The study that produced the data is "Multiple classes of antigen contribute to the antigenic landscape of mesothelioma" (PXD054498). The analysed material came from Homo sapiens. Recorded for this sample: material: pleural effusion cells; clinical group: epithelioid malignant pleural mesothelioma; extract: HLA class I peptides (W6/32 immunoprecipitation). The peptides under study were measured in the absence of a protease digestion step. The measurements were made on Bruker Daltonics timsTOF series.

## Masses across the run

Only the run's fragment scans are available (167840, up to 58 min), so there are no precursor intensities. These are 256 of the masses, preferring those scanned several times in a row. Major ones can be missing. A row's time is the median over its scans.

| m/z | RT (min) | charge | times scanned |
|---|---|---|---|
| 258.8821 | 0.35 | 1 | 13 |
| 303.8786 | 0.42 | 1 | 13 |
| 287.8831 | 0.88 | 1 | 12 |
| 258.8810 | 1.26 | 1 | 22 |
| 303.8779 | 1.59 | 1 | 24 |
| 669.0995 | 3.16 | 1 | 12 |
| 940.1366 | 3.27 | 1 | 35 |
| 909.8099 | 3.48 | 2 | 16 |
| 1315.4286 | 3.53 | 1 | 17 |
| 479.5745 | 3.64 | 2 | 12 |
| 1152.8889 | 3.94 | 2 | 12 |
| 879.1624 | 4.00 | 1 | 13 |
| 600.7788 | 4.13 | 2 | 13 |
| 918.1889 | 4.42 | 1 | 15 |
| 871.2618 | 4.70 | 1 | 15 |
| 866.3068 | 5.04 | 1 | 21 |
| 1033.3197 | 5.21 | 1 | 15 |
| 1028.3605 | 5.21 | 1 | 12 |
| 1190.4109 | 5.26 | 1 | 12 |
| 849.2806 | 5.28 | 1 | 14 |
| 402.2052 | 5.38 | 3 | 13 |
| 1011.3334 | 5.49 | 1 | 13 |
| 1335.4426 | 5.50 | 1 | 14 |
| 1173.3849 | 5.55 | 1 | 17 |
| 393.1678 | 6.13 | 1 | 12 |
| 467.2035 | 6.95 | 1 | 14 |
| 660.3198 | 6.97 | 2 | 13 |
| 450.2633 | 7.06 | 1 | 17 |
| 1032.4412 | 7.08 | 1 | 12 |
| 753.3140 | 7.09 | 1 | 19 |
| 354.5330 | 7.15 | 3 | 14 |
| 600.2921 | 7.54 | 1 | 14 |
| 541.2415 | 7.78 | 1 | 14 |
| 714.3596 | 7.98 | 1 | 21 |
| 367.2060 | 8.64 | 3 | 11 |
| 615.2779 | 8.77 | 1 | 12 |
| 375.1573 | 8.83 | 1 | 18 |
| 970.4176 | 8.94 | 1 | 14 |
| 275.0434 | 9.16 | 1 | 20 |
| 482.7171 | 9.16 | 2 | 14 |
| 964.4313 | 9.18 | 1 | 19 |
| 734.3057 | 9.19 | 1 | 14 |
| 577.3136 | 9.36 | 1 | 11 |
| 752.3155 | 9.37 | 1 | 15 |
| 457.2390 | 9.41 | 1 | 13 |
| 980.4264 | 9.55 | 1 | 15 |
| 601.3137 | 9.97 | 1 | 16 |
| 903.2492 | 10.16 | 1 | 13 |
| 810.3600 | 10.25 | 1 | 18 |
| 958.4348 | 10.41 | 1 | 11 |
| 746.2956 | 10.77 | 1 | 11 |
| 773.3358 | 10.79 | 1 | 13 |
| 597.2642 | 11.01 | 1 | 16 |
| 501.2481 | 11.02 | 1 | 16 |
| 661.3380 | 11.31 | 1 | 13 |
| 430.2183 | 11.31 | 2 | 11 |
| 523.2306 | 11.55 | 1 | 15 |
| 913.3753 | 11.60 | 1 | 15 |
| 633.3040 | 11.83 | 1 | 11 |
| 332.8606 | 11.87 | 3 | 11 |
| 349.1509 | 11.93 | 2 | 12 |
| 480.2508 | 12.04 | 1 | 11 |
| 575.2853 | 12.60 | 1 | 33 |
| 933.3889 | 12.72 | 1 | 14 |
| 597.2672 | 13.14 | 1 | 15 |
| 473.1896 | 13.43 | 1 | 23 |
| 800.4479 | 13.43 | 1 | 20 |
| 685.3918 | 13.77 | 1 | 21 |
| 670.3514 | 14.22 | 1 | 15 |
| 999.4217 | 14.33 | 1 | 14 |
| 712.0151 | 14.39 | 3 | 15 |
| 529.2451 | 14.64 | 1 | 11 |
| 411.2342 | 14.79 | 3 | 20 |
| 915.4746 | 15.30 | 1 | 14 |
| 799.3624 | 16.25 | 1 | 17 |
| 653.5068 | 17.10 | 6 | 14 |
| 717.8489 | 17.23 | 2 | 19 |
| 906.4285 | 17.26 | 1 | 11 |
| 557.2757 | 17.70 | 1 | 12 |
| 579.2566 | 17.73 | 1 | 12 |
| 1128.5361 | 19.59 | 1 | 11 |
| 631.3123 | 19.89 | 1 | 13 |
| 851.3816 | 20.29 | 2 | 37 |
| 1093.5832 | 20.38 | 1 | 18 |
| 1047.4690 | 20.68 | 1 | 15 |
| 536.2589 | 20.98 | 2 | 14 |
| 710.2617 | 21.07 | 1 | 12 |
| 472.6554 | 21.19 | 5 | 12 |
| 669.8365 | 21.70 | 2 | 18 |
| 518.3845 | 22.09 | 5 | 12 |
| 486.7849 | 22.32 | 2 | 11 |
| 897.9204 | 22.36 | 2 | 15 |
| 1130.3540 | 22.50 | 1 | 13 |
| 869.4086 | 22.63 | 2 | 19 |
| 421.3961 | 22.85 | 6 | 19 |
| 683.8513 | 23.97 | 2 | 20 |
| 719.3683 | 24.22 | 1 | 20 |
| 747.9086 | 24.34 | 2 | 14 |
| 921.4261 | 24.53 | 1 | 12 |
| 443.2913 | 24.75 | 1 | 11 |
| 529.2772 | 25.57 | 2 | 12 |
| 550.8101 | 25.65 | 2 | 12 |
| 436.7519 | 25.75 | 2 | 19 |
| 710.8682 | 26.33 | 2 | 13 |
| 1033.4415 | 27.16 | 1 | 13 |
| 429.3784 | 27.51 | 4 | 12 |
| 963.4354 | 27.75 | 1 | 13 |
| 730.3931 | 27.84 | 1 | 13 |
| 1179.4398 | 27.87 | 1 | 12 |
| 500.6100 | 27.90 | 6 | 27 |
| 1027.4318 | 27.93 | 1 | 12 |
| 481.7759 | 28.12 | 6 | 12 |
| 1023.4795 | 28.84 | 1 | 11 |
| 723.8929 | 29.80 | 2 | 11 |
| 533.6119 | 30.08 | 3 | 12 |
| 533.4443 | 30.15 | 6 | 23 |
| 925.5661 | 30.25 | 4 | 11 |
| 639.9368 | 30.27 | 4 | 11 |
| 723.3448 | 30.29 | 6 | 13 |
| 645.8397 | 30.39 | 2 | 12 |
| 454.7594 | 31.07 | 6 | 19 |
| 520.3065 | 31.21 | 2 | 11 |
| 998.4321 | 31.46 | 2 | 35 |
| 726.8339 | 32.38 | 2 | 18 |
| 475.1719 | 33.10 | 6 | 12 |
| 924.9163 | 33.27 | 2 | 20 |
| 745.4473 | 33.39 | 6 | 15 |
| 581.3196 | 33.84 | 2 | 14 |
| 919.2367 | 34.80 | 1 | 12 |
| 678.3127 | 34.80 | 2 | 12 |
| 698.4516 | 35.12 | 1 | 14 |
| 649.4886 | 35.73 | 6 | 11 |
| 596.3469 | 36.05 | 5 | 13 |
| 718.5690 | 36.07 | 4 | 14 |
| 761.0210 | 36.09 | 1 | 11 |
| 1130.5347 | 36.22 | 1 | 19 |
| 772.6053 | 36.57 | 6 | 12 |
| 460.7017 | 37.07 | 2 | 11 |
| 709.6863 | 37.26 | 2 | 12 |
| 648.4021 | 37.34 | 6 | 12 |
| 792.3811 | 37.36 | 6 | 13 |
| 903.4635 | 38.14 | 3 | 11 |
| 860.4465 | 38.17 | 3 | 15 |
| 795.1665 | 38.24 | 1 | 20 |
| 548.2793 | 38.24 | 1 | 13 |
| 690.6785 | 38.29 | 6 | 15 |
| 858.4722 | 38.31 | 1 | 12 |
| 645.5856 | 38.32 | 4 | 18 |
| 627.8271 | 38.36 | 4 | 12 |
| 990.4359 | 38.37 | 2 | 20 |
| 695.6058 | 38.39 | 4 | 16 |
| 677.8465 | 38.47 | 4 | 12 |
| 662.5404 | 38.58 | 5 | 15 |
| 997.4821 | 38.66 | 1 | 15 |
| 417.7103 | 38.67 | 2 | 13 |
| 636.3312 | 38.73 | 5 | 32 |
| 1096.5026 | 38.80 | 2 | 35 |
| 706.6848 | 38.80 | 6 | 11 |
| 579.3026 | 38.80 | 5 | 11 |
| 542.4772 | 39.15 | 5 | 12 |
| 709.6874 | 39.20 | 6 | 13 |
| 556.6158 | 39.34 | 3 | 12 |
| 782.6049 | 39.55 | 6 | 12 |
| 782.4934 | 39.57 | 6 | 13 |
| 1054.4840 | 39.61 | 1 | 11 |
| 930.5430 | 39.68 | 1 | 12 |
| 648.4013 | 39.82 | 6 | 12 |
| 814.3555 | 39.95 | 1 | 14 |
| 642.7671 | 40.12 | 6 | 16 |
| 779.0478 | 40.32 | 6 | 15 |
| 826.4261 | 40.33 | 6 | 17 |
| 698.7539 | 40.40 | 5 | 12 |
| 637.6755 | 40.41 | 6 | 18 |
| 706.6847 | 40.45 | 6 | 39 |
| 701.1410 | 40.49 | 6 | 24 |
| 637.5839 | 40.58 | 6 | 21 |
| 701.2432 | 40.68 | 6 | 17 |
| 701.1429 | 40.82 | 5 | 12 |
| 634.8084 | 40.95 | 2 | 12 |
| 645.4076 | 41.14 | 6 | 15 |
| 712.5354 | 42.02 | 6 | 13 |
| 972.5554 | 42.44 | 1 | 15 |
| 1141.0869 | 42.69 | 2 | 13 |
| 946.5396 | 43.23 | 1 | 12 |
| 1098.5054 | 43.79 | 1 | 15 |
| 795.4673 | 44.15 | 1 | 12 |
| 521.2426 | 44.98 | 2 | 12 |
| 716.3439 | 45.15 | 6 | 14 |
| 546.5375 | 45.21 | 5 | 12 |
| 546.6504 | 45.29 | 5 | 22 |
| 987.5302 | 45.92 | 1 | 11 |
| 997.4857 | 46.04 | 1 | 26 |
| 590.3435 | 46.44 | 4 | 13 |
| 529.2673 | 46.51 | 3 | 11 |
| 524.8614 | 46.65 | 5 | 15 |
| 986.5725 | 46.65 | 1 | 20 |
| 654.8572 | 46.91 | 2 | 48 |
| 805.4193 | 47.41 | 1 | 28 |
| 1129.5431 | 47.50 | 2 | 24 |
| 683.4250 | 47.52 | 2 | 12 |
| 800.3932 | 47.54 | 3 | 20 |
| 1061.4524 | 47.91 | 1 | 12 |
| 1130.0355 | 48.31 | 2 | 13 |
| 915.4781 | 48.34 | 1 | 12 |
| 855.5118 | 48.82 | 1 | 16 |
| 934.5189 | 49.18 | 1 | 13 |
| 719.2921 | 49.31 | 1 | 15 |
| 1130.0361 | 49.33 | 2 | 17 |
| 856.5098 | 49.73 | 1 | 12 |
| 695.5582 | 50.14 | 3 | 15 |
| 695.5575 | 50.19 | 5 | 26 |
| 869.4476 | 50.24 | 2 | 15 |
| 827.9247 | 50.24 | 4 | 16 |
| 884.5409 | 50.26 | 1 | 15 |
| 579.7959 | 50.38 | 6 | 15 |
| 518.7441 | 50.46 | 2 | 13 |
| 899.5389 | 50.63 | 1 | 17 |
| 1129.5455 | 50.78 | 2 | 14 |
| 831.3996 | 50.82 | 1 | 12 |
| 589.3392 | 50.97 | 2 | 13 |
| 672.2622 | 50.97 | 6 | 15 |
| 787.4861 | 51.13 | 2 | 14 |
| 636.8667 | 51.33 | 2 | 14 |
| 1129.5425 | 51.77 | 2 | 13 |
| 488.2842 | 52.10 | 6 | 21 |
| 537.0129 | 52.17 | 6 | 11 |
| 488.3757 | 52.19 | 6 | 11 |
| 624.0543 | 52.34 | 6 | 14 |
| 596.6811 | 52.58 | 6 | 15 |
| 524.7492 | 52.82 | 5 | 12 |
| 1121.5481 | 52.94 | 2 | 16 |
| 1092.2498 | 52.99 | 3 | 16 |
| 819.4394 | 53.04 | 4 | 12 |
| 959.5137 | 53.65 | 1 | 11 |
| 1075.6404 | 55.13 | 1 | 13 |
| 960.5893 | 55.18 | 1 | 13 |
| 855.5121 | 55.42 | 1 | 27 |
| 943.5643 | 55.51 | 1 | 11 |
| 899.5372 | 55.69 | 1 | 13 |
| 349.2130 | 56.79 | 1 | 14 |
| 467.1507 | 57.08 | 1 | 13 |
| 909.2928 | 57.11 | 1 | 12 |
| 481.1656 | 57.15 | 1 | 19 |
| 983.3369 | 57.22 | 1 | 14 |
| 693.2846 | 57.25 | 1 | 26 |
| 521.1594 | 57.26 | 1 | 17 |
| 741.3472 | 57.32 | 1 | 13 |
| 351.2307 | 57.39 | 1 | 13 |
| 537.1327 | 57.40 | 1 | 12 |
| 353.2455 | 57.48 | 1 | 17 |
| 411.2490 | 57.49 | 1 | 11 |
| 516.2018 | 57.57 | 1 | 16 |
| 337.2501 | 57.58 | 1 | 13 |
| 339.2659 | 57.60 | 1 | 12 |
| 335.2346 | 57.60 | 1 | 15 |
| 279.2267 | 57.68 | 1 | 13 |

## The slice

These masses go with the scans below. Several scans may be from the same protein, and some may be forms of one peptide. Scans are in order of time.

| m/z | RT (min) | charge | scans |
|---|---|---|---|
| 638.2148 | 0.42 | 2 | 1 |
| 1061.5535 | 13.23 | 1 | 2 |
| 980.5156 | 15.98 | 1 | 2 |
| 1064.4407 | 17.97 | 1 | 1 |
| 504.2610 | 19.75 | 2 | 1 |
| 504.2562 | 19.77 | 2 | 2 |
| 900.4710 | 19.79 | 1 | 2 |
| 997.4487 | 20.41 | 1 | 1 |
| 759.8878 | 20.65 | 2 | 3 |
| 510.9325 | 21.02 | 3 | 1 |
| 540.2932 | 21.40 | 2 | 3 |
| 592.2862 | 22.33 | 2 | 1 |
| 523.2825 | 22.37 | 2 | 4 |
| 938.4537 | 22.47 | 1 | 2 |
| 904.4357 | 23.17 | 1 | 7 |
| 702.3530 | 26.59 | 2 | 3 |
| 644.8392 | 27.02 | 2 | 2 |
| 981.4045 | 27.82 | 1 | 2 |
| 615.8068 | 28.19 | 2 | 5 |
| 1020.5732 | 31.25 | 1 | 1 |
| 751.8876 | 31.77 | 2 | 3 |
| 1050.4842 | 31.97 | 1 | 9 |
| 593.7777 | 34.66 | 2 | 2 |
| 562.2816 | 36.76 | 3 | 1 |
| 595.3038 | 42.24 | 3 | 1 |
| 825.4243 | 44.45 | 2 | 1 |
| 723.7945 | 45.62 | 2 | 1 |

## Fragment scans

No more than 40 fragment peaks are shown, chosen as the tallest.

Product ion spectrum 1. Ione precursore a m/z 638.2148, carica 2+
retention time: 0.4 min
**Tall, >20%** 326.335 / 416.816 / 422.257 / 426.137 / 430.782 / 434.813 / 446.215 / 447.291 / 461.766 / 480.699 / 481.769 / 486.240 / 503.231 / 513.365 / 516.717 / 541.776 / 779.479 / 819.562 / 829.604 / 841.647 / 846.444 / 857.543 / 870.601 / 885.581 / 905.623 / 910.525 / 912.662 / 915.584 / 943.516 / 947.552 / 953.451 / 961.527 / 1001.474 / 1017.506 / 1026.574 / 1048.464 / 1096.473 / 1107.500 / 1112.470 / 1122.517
Matched peaks: none
Best match: unassigned

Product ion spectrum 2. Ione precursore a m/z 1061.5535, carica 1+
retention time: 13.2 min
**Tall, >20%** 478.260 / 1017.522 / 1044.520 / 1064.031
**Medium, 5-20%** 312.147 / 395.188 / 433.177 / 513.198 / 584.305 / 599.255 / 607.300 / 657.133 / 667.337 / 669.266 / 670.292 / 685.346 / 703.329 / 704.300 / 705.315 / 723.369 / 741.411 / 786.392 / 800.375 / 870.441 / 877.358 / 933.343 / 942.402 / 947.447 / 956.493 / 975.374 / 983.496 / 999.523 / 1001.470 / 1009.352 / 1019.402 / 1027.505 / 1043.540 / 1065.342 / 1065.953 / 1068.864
Matched peaks: 478.260: y4, 584.305: b5, 607.300: y5, 667.337: b6-H2O, 685.346: b6, 703.329: y6-H2O, 786.392: b7, 1043.540: p-H2O, 1044.520: p-NH3
Best match: NIINETTTR (very strong)
Source protein: Structural maintenance of chromosomes protein 4 (SMC4, Q9NTJ3)

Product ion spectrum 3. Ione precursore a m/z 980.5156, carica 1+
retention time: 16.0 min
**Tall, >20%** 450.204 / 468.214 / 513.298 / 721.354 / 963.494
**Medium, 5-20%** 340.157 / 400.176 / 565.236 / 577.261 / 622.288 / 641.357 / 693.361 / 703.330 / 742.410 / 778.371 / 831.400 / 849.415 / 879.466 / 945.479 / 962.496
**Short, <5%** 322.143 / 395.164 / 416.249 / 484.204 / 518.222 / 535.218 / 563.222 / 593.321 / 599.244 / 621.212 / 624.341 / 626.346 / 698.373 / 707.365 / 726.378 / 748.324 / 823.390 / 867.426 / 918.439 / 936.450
Matched peaks: 340.157: b3, 416.249: y4, 450.204: b4-H2O, 468.214: b4, 513.298: y5, 622.288: b6, 624.341: y6-NH3, 641.357: y6, 693.361: a7, 703.330: b7-H2O, 721.354: b7, 742.410: y7, 831.400: b8-H2O, 849.415: b8, 879.466: y8, 962.496: p-H2O, 963.494: p-NH3
Best match: THTQPGVQL (very strong)
Source protein: Septin-6 (SEPTIN6, Q14141)

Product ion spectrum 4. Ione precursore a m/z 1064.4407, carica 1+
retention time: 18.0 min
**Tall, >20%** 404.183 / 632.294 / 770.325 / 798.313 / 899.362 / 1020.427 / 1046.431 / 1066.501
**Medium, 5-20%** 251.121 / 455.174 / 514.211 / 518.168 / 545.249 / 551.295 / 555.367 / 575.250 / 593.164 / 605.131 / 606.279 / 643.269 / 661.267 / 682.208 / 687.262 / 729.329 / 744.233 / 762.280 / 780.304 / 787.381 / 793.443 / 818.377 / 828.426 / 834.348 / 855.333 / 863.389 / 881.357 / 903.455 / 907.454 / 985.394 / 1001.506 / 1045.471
Matched peaks: 404.183: y3, 632.294: y5, 770.325: a7, 780.304: b7-H2O, 798.313: b7, 834.348: y7, 881.357: b8-H2O, 899.362: b8, 1046.431: p-H2O
Best match: TESDDLHTF (very strong)
Source protein: Nuclear pore complex protein Nup214 (NUP214, P35658)

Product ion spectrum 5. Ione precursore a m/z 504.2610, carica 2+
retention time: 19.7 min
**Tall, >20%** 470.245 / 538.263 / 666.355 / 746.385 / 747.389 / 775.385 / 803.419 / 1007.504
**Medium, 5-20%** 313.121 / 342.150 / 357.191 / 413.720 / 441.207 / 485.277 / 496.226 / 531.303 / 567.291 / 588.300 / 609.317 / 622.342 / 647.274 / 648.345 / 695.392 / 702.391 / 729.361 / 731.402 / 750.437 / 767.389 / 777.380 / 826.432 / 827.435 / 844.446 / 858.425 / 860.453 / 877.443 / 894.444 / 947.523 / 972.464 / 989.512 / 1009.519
Matched peaks: 313.121: y2, 342.150: b3, 357.191: int PKM, 413.720: b7^2, 441.207: y3, 470.245: b4, 485.277: int KPKM, 538.263: y4, 567.291: b5, 666.355: y5, 695.392: b6, 803.419: y6, 826.432: b7, 1007.504: p
Best match: GFHKPKMY (very strong)
Source protein: SIN3-HDAC complex-associated factor (SINHCAF, Q9NP50)

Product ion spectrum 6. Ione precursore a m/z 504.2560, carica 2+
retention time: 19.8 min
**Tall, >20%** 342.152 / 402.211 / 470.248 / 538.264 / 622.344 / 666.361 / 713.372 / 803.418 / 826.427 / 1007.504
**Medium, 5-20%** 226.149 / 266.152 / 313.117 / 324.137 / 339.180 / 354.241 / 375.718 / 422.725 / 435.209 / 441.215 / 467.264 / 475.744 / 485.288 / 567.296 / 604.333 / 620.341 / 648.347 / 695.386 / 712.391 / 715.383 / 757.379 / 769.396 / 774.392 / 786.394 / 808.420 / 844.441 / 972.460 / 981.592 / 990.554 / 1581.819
Same precursor as scan 5 and at about the same time. Shared peaks include that scan's b5, b6, b7, y2, y3, y4, y5 and y6.
Matched peaks: 226.149: int KP, 313.117: y2, 324.137: b3-H2O, 342.152: b3, 354.241: int KPK, 402.211: y6^2, 441.215: y3, 470.248: b4, 475.744: y7^2, 485.288: int KPKM, 538.264: y4, 567.296: b5, 666.361: y5, 695.386: b6, 786.394: y6-NH3, 803.418: y6, 808.420: b7-H2O, 826.427: b7, 1007.504: p
Best match: GFHKPKMY (very strong)
Source protein: SIN3-HDAC complex-associated factor (SINHCAF, Q9NP50)

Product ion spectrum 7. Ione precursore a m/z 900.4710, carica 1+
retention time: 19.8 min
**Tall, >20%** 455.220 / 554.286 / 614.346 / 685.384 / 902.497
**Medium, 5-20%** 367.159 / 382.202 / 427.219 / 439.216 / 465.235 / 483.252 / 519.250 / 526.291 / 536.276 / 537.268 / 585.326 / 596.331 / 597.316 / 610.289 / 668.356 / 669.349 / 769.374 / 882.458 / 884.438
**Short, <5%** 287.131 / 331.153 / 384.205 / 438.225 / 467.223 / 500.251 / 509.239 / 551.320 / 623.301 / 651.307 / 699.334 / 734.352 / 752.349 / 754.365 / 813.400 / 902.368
Matched peaks: 287.131: b3, 367.159: b4-NH3, 382.202: int PAVN, 427.219: a5, 455.220: b5, 483.252: int PAVNT, 526.291: a6, 536.276: b6-H2O, 537.268: b6-NH3, 554.286: b6, 596.331: y6-H2O, 597.316: y6-NH3, 614.346: y6, 651.307: b7-NH3, 668.356: y7-NH3, 669.349: y7-NH3 iso1, 685.384: y7, 752.349: b8-NH3, 769.374: b8, 882.458: p-H2O
Best match: SQAPAVNTL (very strong)
Source protein: Nuclear pore complex protein Nup214 (NUP214, P35658)

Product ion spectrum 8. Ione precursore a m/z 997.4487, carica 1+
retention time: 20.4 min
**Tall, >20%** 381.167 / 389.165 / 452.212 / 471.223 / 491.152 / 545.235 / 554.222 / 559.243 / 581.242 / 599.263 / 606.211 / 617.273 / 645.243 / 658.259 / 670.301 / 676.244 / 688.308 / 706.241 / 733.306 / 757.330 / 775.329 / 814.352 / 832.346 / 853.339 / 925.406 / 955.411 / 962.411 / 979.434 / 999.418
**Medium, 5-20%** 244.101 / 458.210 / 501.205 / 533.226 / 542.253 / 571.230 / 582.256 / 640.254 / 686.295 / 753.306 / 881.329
Matched peaks: 381.167: y4, 452.212: y5, 599.263: b6-H2O, 617.273: b6, 670.301: b7-H2O, 688.308: b7, 757.330: b8-H2O, 775.329: b8, 814.352: b9-H2O, 832.346: b9, 979.434: p-H2O
Best match: NGSRMAASGF (moderate); alternatively ETVSAEASGF (very weak)

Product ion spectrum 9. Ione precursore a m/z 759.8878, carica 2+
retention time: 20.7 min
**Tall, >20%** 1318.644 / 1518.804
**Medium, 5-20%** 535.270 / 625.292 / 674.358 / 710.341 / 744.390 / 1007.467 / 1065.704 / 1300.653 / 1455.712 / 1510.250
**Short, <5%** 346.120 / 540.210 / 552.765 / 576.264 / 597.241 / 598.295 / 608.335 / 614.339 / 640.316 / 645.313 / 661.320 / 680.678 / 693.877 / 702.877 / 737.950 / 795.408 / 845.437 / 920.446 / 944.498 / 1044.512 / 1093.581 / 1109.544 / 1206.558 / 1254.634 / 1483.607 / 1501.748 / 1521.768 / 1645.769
Matched peaks: 346.120: y3, 645.313: int PLTSM[Oxidation]V, 710.341: y13^2, 845.437: b8, 920.446: y8, 944.498: b9, 1007.467: y9, 1044.512: y10-CH4SO, 1254.634: y12-CH4SO, 1300.653: y12-H2O, 1318.644: y12
Best match: VTPLTSM[Oxidation]VVTKPDD (very strong)
Source protein: Inter-alpha-trypsin inhibitor heavy chain H4 (ITIH4, Q14624)

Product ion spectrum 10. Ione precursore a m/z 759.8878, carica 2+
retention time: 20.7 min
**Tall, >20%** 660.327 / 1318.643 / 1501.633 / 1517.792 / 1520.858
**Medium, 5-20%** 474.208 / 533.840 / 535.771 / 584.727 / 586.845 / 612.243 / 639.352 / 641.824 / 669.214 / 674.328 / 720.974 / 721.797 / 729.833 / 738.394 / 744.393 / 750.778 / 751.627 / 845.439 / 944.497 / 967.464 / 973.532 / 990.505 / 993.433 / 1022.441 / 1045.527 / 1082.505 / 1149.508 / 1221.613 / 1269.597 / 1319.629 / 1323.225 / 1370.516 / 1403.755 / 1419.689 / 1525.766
The same precursor as scan 9 and at about the same time. Shared peaks include that scan's b8, b9 and y12.
Matched peaks: 474.208: y4, 674.328: y6, 845.439: b8, 944.497: b9, 1045.527: b10, 1221.613: y11, 1318.643: y12, 1319.629: y12 iso1, 1419.689: y13
Best match: VTPLTSM[Oxidation]VVTKPDD (strong)
Source protein: Inter-alpha-trypsin inhibitor heavy chain H4 (ITIH4, Q14624)

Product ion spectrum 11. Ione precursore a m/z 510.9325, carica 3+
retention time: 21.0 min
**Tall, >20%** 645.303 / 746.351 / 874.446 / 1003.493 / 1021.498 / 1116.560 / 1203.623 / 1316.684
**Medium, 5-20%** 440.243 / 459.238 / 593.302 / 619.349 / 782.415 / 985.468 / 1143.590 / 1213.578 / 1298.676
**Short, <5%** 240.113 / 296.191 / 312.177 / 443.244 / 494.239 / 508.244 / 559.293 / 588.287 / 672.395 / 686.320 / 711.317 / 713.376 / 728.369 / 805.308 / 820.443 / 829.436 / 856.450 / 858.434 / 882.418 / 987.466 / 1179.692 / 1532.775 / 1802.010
Matched peaks: 443.244: int ISIE, 459.238: y3, 588.287: y4, 593.302: y10-H2O^2, 645.303: y5, 746.351: y6, 856.450: y7-H2O, 874.446: y7, 985.468: y8-H2O, 1003.493: y8, 1116.560: y9, 1203.623: y10, 1298.676: y11-H2O, 1316.684: y11
Best match: DVISIEKTGEHFR (very strong)
Source protein: Small ribosomal subunit protein eS4, Y isoform 1 (RPS4Y1, P22090) (or a close relative)

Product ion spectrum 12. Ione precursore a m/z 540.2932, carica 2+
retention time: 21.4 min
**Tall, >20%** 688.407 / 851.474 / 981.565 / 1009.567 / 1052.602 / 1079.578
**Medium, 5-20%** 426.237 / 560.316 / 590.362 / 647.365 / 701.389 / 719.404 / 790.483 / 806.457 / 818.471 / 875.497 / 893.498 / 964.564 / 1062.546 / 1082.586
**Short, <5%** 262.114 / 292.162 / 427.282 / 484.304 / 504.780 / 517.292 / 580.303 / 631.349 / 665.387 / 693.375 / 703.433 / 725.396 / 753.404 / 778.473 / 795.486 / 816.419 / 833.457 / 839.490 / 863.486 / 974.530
Matched peaks: 262.114: y2, 426.237: y7^2, 560.316: y5, 631.349: b5-NH3, 688.407: y6, 701.389: b6-H2O, 719.404: b6, 790.483: a7, 818.471: b7, 851.474: y7, 875.497: b8, 964.564: y8, 1079.578: p
Best match: DIYKKAVGW (very strong)
Source protein: WD repeat-containing protein 75 (WDR75, Q8IWA0)

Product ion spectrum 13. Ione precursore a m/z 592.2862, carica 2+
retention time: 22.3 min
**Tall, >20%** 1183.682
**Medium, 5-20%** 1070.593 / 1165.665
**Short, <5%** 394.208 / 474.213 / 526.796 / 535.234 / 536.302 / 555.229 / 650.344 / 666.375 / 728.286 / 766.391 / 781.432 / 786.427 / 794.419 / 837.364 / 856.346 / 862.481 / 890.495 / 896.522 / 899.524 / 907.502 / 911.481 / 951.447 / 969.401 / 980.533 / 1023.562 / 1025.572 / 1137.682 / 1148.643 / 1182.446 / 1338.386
Matched peaks: 536.302: y4, 890.495: y7-NH3, 907.502: y7
Best match: EM[Oxidation]RNTLEKF (moderate)
Source protein: Structural maintenance of chromosomes protein 4 (SMC4, Q9NTJ3), if the peptide is right

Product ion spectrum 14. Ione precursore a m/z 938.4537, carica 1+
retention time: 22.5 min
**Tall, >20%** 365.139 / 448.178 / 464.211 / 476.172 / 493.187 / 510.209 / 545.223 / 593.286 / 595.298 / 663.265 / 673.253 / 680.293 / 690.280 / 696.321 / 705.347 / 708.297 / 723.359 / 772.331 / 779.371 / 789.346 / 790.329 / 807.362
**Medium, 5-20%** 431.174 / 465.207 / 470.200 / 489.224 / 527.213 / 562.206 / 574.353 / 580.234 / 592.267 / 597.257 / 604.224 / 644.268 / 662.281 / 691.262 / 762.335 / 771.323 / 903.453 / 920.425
Matched peaks: 365.139: int SGGY, 431.174: b4, 470.200: b5-H2O, 527.213: b6-H2O, 545.223: b6, 595.298: y6, 680.293: a7, 690.280: b7-H2O, 691.262: b7-NH3, 705.347: y7-H2O, 708.297: b7, 723.359: y7, 789.346: b8-H2O, 790.329: b8-NH3, 807.362: b8, 920.425: p-H2O
Best match: SQQSGGYVL (very strong)
Source protein: BBSome complex member BBS5 (BBS5, Q8N3I7)

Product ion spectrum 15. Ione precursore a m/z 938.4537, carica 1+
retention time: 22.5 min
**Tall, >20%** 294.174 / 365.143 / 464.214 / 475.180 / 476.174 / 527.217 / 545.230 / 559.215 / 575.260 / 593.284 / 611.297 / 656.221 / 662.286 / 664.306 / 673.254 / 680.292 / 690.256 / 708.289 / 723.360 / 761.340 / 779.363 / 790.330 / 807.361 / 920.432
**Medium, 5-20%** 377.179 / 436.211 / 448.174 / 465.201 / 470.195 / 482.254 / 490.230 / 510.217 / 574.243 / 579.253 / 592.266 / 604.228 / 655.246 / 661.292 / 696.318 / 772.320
Same precursor as scan 14 and at about the same time. Shared peaks include that scan's b6, b7, b8 and y7.
Matched peaks: 365.143: int SGGY, 377.179: int GGYV, 470.195: b5-H2O, 527.217: b6-H2O, 545.230: b6, 680.292: a7, 708.289: b7, 723.360: y7, 779.363: a8, 790.330: b8-NH3, 807.361: b8, 920.432: p-H2O
Best match: SQQSGGYVL (very strong)
Source protein: BBSome complex member BBS5 (BBS5, Q8N3I7)

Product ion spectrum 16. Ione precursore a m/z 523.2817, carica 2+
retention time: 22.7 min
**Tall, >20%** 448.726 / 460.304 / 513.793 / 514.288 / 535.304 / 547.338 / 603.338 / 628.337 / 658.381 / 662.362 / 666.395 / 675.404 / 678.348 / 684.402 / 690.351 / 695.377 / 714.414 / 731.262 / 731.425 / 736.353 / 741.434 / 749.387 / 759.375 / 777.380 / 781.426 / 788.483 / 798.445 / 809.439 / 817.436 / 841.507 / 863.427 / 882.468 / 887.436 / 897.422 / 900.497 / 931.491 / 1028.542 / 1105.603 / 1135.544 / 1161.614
Matched peaks: none
Best match: not identified

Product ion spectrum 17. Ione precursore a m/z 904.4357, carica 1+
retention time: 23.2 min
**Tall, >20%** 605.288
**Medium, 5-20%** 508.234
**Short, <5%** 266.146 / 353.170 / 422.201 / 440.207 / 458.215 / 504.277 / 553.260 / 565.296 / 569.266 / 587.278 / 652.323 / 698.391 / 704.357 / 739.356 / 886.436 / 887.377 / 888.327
Matched peaks: 266.146: int PPA, 440.207: int PPASS, 508.234: y5, 565.296: b6, 587.278: y6-H2O, 605.288: y6, 652.323: b7, 704.357: y7, 739.356: b8, 886.436: p-H2O
Best match: EAVPPASSF (very strong)
Source protein: Nuclear pore complex protein Nup214 (NUP214, P35658)

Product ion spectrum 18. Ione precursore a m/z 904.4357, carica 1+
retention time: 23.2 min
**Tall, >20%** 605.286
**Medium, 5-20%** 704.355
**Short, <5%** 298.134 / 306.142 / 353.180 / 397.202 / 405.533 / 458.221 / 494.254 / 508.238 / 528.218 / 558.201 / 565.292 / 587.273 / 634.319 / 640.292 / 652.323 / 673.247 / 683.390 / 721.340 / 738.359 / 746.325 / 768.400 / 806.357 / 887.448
Same precursor as scan 17 and at about the same time. The peaks in common include that scan's b6, b7, y5, y6 and y7.
Matched peaks: 353.180: int PPAS, 397.202: b4, 494.254: b5, 508.238: y5, 565.292: b6, 587.273: y6-H2O, 605.286: y6, 634.319: b7-H2O, 652.323: b7, 704.355: y7, 721.340: b8-H2O
Best match: EAVPPASSF (very strong)
Source protein: Nuclear pore complex protein Nup214 (NUP214, P35658)

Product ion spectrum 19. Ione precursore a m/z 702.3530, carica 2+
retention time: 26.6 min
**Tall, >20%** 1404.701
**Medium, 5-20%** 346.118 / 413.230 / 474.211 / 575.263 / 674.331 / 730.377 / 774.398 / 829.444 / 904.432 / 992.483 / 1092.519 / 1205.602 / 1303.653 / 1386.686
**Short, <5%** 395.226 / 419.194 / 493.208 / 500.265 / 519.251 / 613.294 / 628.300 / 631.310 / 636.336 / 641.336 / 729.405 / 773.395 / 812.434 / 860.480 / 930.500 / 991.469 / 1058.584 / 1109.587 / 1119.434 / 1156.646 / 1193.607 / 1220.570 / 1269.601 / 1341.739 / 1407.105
Against scan 9, this peptide measures about 115.07 Da lighter. The peaks in common include scan 9's y3. Shifted by that mass: scan 9's b8 to 730.377 (b7 here), b9 to 829.444 (b8 here).
Matched peaks: 346.118: y3, 395.226: b4-H2O, 413.230: b4, 419.194: int TSMV, 474.211: y4, 500.265: b5, 575.263: y5, 613.294: b6-H2O, 631.310: b6, 674.331: y6, 730.377: b7, 773.395: y7, 829.444: b8, 904.432: y8, 930.500: b9, 991.469: y9, 1058.584: b10, 1092.519: y10, 1205.602: y11
Best match: TPLTSMVVTKPDD (very strong)
Source protein: Inter-alpha-trypsin inhibitor heavy chain H4 (ITIH4, Q14624)

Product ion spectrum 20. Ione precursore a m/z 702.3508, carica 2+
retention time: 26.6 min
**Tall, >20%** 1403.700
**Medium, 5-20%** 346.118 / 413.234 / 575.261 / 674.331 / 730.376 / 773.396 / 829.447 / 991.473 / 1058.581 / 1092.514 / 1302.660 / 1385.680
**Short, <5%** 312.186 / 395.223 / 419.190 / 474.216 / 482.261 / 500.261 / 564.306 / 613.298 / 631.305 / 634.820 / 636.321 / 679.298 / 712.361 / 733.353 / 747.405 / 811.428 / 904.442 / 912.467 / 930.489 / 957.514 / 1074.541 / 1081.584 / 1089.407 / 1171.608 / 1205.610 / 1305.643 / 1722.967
Same precursor as scan 19 and at about the same time. The peaks in common include scan 19's y4, y5, y6, y7, y8, y9, y10 and y11.
Matched peaks: 312.186: b3, 346.118: y3, 395.223: b4-H2O, 413.234: b4, 419.190: int TSMV, 474.216: y4, 482.261: b5-H2O, 500.261: b5, 575.261: y5, 613.298: b6-H2O, 631.305: b6, 674.331: y6, 712.361: b7-H2O, 730.376: b7, 773.396: y7, 811.428: b8-H2O, 829.447: b8, 904.442: y8, 912.467: b9-H2O, 930.489: b9, 991.473: y9, 1058.581: b10, 1092.514: y10, 1205.610: y11, 1302.660: y12, 1403.700: p
Best match: TPLTSMVVTKPDD (very strong)
Source protein: Inter-alpha-trypsin inhibitor heavy chain H4 (ITIH4, Q14624)

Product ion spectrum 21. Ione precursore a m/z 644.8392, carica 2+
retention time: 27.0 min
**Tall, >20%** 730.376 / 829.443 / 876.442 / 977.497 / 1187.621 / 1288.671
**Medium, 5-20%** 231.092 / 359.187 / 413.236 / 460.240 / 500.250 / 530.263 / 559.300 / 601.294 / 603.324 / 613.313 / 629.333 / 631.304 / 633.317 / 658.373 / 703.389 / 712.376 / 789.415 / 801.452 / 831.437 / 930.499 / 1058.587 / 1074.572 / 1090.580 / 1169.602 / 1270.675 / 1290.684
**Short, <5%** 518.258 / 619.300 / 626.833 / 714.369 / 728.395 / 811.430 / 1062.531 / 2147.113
Relative to scan 20, the neutral mass is about 115.02 Da lighter. The peaks in common include that scan's b4, b6, b7, b8, b9 and b10. Shifted by that mass: that scan's y3 to 231.092 (y2 here), y4 to 359.187 (y3 here), y5 to 460.240 (y4 here), y6 to 559.300 (y5 here), y7 to 658.373 (y6 here).
Matched peaks: 231.092: y2, 359.187: y3, 413.236: b4, 460.240: y4, 530.263: int PLTSM, 559.300: y5, 613.313: b6-H2O, 629.333: int PLTSMV, 631.304: b6, 658.373: y6, 712.376: b7-H2O, 730.376: b7, 789.415: y7, 801.452: a8, 811.430: b8-H2O, 829.443: b8, 876.442: y8, 930.499: b9, 977.497: y9, 1058.587: b10, 1090.580: y10, 1169.602: y11-H2O, 1187.621: y11, 1288.671: p
Best match: TPLTSMVVTKPD (very strong)
Source protein: Inter-alpha-trypsin inhibitor heavy chain H4 (ITIH4, Q14624)

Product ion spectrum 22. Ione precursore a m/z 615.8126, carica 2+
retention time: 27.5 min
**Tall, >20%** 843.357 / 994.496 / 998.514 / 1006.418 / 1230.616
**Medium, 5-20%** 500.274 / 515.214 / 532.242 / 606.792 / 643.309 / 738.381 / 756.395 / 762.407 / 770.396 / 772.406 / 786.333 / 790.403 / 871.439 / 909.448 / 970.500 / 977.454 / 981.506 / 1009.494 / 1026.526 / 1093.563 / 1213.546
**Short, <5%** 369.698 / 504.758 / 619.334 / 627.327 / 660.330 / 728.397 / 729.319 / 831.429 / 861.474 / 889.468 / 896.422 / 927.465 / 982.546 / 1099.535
Matched peaks: 369.698: b6-H2O^2, 504.758: b9-H2O^2, 515.214: b4, 606.792: p-H2O^2, 643.309: b5, 728.397: a6, 738.381: b6-H2O, 756.395: b6, 831.429: y7, 909.448: b8-H2O, 927.465: b8, 977.454: y8-NH3, 994.496: y8, 1009.494: b9-NH3, 1026.526: b9, 1093.563: y9, 1230.616: p
Best match: HVYDKINGVW (very strong)
Source protein: BBSome complex member BBS5 (BBS5, Q8N3I7)

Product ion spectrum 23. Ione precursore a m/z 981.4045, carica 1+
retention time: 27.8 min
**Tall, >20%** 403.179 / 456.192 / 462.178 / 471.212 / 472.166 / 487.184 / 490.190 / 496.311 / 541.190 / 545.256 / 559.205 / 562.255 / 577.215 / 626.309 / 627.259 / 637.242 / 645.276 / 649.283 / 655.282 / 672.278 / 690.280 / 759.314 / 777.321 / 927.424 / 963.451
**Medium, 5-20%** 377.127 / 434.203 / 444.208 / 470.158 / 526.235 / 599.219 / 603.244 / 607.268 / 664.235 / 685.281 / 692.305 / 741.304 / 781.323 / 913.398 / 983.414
Matched peaks: 377.127: int SSDS, 403.179: int SDSL, 462.178: a5, 472.166: b5-H2O, 490.190: b5, 559.205: b6-H2O, 577.215: b6, 607.268: y5, 672.278: b7-H2O, 690.280: b7, 759.314: b8-H2O, 777.321: b8, 781.323: y7
Best match: AESSDSLSW (very strong)
Source protein: Inositol-trisphosphate 3-kinase B (ITPKB, P27987)

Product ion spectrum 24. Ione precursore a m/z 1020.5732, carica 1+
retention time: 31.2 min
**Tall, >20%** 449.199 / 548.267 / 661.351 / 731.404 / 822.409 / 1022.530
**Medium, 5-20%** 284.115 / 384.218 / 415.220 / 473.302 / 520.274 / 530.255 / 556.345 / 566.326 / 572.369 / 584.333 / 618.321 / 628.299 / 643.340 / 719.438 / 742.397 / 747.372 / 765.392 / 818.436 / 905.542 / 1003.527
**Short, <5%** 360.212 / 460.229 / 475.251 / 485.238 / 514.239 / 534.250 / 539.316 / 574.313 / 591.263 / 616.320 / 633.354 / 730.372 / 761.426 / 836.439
Matched peaks: 449.199: b4, 473.302: y4, 520.274: a5, 530.255: b5-H2O, 548.267: b5, 572.369: y5, 633.354: a6, 643.340: b6-H2O, 661.351: b6, 719.438: y6, 742.397: b7-H2O, 905.542: y8, 1003.527: p-NH3
Best match: DSVFVIVNK (very strong)
Source protein: WD repeat-containing protein 75 (WDR75, Q8IWA0)

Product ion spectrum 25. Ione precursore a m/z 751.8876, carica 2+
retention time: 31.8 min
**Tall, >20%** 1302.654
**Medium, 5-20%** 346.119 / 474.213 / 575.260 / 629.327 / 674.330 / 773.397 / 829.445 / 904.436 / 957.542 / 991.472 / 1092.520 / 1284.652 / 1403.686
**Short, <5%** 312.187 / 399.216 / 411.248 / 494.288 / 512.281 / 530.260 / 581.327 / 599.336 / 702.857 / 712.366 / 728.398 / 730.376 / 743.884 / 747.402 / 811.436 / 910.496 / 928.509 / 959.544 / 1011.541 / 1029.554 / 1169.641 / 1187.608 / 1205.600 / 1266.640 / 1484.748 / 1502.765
Relative to scan 9, this peptide measures about 16.00 Da lighter. Shared peaks include scan 9's y3. Shifted by that mass: that scan's b8 to 829.445, b9 to 928.509, y8 to 904.436, y9 to 991.472, y12 to 1302.654.
Matched peaks: 312.187: int TPL, 346.119: y3, 399.216: int PLTS, 411.248: b4, 474.213: y4, 494.288: b5-H2O, 530.260: int PLTSM, 575.260: y5, 581.327: b6-H2O, 599.336: b6, 629.327: int PLTSMV, 674.330: y6, 712.366: b7-H2O, 730.376: b7, 773.397: y7, 811.436: b8-H2O, 829.445: b8, 904.436: y8, 910.496: b9-H2O, 928.509: b9, 991.472: y9, 1011.541: b10-H2O, 1029.554: b10, 1092.520: y10, 1187.608: y11-H2O, 1205.600: y11, 1284.652: y12-H2O, 1302.654: y12, 1403.686: y13, 1502.765: p
Best match: VTPLTSMVVTKPDD (very strong)
Source protein: Inter-alpha-trypsin inhibitor heavy chain H4 (ITIH4, Q14624)

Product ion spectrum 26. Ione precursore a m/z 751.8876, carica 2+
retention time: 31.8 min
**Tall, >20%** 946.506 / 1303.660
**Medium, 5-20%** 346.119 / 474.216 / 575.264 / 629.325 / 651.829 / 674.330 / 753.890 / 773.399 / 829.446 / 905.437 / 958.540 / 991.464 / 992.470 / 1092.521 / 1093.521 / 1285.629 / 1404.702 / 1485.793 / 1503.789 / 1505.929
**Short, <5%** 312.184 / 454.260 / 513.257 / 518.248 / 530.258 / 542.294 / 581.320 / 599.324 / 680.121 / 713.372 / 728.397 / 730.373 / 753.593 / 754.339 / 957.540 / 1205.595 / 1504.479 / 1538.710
Same precursor as scan 25 and at about the same time. The peaks in common include that scan's y3, y4, y5, y6, y7, y9, y10 and y11.
Matched peaks: 312.184: int TPL, 346.119: y3, 474.216: y4, 530.258: int PLTSM, 575.264: y5, 581.320: b6-H2O, 599.324: b6, 629.325: int PLTSMV, 651.829: y12^2, 674.330: y6, 730.373: b7, 773.399: y7, 829.446: b8, 991.464: y9, 1092.521: y10, 1205.595: y11, 1285.629: y12-NH3
Best match: VTPLTSMVVTKPDD (very strong)
Source protein: Inter-alpha-trypsin inhibitor heavy chain H4 (ITIH4, Q14624)

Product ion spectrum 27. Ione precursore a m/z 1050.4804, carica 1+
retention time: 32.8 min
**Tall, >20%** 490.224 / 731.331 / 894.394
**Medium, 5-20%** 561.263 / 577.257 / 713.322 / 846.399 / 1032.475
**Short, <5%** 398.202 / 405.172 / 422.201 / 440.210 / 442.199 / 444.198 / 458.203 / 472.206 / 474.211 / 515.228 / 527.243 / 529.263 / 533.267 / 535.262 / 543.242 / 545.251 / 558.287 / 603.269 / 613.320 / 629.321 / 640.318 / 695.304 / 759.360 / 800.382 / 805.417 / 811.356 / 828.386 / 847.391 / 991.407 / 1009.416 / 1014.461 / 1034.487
Matched peaks: 405.172: int YPGS, 440.210: int PGSPT, 490.224: y4, 527.243: int PGSPTS, 533.267: a6, 561.263: b6, 577.257: y5, 713.322: y7-H2O, 731.331: y7, 759.360: b8, 828.386: b9-H2O, 846.399: b9, 847.391: b9 iso1, 894.394: y8, 1032.475: p-H2O
Best match: GVYPGSPTSW (very strong)
Source protein: Carnitine O-palmitoyltransferase 1, muscle isoform (CPT1B, Q92523)

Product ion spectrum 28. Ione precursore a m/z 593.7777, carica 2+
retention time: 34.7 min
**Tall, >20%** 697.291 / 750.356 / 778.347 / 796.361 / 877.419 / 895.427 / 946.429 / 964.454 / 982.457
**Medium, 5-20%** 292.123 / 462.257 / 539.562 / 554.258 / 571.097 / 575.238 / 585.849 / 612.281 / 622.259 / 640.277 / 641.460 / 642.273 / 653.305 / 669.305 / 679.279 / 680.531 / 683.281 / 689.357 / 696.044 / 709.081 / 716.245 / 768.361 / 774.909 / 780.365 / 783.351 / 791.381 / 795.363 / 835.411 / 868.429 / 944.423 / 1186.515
Matched peaks: 292.123: y2, 612.281: a5, 622.259: b5-H2O, 640.277: b5, 669.305: a6, 679.279: b6-H2O, 697.291: b6, 768.361: a7, 778.347: b7-H2O, 796.361: b7, 877.419: b8-H2O, 895.427: b8, 944.423: y8, 964.454: b9-H2O, 982.457: b9
Best match: ELMEHGVVSW (very strong)
Source protein: Engulfment and cell motility protein 3 (ELMO3, Q96BJ8)

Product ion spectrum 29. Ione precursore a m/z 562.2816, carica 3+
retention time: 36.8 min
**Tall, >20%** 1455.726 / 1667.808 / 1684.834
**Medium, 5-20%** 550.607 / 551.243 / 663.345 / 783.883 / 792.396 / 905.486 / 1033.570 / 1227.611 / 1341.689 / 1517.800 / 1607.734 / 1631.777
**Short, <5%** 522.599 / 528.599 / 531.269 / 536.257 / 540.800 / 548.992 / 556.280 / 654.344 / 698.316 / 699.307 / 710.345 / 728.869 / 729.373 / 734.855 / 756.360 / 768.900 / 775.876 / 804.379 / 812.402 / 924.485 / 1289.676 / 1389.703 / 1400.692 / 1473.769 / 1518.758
Matched peaks: 528.599: y13^3, 540.800: y9^2, 551.243: y5, 556.280: p-H2O^3, 698.316: y6, 783.883: y13-NH3^2, 792.396: y13^2, 924.485: y8, 1227.611: y10, 1341.689: y11, 1389.703: b12-NH3, 1455.726: y12, 1517.800: b13-H2O, 1518.758: b13-NH3, 1684.834: p
Best match: TQNNFRLLFKGSEM (very strong)
Source protein: Inter-alpha-trypsin inhibitor heavy chain H4 (ITIH4, Q14624)

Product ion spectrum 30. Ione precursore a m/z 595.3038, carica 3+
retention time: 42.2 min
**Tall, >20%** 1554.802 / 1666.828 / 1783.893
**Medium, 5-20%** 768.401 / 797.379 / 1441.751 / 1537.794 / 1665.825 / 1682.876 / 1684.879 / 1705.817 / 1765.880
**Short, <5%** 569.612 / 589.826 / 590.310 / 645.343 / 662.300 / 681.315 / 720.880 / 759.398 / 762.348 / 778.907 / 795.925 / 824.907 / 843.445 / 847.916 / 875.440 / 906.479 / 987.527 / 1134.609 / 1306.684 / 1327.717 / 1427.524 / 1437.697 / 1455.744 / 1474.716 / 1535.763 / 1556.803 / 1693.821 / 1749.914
Matched peaks: 590.310: y10^2, 720.880: y12^2, 759.398: b13-H2O^2, 768.401: b13^2, 797.379: y7, 824.907: b14-H2O^2, 987.527: b8, 1134.609: b9, 1535.763: b13, 1537.794: y13-NH3, 1554.802: y13, 1665.825: y14-NH3, 1666.828: b14, 1682.876: y14, 1783.893: p
Best match: TQNNFRLLFKGSEMV (very strong)
Source protein: Inter-alpha-trypsin inhibitor heavy chain H4 (ITIH4, Q14624)

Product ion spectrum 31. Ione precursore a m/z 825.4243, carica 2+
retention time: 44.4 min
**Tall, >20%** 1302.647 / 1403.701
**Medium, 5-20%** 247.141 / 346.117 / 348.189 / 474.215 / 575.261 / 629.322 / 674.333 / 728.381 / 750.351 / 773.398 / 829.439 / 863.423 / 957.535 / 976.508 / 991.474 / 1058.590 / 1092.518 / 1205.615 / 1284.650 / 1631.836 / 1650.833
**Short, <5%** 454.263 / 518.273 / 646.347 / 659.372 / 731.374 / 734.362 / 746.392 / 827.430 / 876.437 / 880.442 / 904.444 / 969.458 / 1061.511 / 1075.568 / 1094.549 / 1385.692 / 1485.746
Against scan 25, this peptide measures about 147.07 Da heavier. Shared peaks include scan 25's y6, y7, y8, y9, y10, y11, y12 and y13. Shifted by that mass: that scan's b6 to 746.392 (b7 here), b8 to 976.508 (b9 here), b9 to 1075.568 (b10 here).
Matched peaks: 247.141: b2, 346.117: y3, 348.189: b3, 474.215: y4, 575.261: y5, 629.322: int PLTSMV, 659.372: b6, 674.333: y6, 728.381: b7-H2O, 746.392: b7, 773.398: y7, 904.444: y8, 976.508: b9, 991.474: y9, 1075.568: b10, 1092.518: y10, 1205.615: y11, 1284.650: y12-H2O, 1302.647: y12, 1385.692: y13-H2O, 1403.701: y13, 1485.746: y14-NH3
Best match: FVTPLTSMVVTKPDD (very strong)
Source protein: Inter-alpha-trypsin inhibitor heavy chain H4 (ITIH4, Q14624)

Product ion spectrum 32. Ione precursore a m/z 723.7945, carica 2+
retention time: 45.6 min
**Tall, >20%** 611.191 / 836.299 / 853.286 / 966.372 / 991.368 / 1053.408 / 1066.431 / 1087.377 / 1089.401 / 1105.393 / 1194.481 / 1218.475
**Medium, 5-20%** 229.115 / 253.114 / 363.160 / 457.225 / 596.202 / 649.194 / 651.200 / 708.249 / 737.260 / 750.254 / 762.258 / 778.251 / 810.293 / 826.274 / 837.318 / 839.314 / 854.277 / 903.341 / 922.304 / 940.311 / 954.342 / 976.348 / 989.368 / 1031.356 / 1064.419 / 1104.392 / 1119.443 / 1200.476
Matched peaks: none
Best match: unassigned

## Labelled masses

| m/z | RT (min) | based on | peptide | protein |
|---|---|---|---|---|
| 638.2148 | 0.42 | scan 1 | unknown | - |
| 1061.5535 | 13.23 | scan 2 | NIINETTTR | SMC4 |
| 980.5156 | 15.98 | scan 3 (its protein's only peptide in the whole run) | THTQPGVQL | SEPTIN6 (rests on one peptide) |
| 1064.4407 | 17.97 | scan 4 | TESDDLHTF | NUP214 |
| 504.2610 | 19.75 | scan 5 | GFHKPKMY | SINHCAF |
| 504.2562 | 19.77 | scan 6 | GFHKPKMY | SINHCAF |
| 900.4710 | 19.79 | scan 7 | SQAPAVNTL | NUP214 |
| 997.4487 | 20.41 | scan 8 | NGSRMAASGF (uncertain) | - |
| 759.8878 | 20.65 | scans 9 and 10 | VTPLTSM[Oxidation]VVTKPDD | ITIH4 |
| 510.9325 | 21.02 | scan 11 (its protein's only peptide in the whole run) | DVISIEKTGEHFR | RPS4Y1 (or a close relative) (rests on one peptide) |
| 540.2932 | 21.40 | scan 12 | DIYKKAVGW | WDR75 |
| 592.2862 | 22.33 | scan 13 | EM[Oxidation]RNTLEKF (uncertain) | SMC4, if the peptide is right |
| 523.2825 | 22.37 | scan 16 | unknown | - |
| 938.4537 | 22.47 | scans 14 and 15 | SQQSGGYVL | BBS5 |
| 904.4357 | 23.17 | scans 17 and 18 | EAVPPASSF | NUP214 |
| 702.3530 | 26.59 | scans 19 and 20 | TPLTSMVVTKPDD | ITIH4 |
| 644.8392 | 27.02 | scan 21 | TPLTSMVVTKPD | ITIH4 |
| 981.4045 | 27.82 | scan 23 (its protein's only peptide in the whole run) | AESSDSLSW | ITPKB (rests on one peptide) |
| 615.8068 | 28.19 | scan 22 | HVYDKINGVW | BBS5 |
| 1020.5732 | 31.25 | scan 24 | DSVFVIVNK | WDR75 |
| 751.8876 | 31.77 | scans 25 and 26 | VTPLTSMVVTKPDD | ITIH4 |
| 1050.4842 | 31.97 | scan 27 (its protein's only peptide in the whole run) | GVYPGSPTSW | CPT1B (rests on one peptide) |
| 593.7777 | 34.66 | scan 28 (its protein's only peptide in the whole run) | ELMEHGVVSW | ELMO3 (rests on one peptide) |
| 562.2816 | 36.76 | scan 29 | TQNNFRLLFKGSEM | ITIH4 |
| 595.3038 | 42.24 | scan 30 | TQNNFRLLFKGSEMV | ITIH4 |
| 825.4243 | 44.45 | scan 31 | FVTPLTSMVVTKPDD | ITIH4 |
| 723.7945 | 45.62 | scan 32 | unknown | - |

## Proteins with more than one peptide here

- Scans 4, 7, 17 and 18: 3 peptides of Nuclear pore complex protein Nup214 (NUP214, P35658). These scans cover residues 742-750, 1103-1111 and 1580-1588 of its 2090 residues.
- Scans 9, 10, 19, 20, 21, 25, 26, 29, 30 and 31: 6 peptides of Inter-alpha-trypsin inhibitor heavy chain H4 (ITIH4, Q14624). These scans cover residues 478-492 and 584-598 of its 930 residues.
- Scans 12 and 24: 2 peptides of WD repeat-containing protein 75 (WDR75, Q8IWA0). These scans cover residues 113-121 and 480-488 of its 830 residues.
- Scans 14, 15 and 22: 2 peptides of BBSome complex member BBS5 (BBS5, Q8N3I7). These scans cover residues 159-168 and 225-233 of its 341 residues.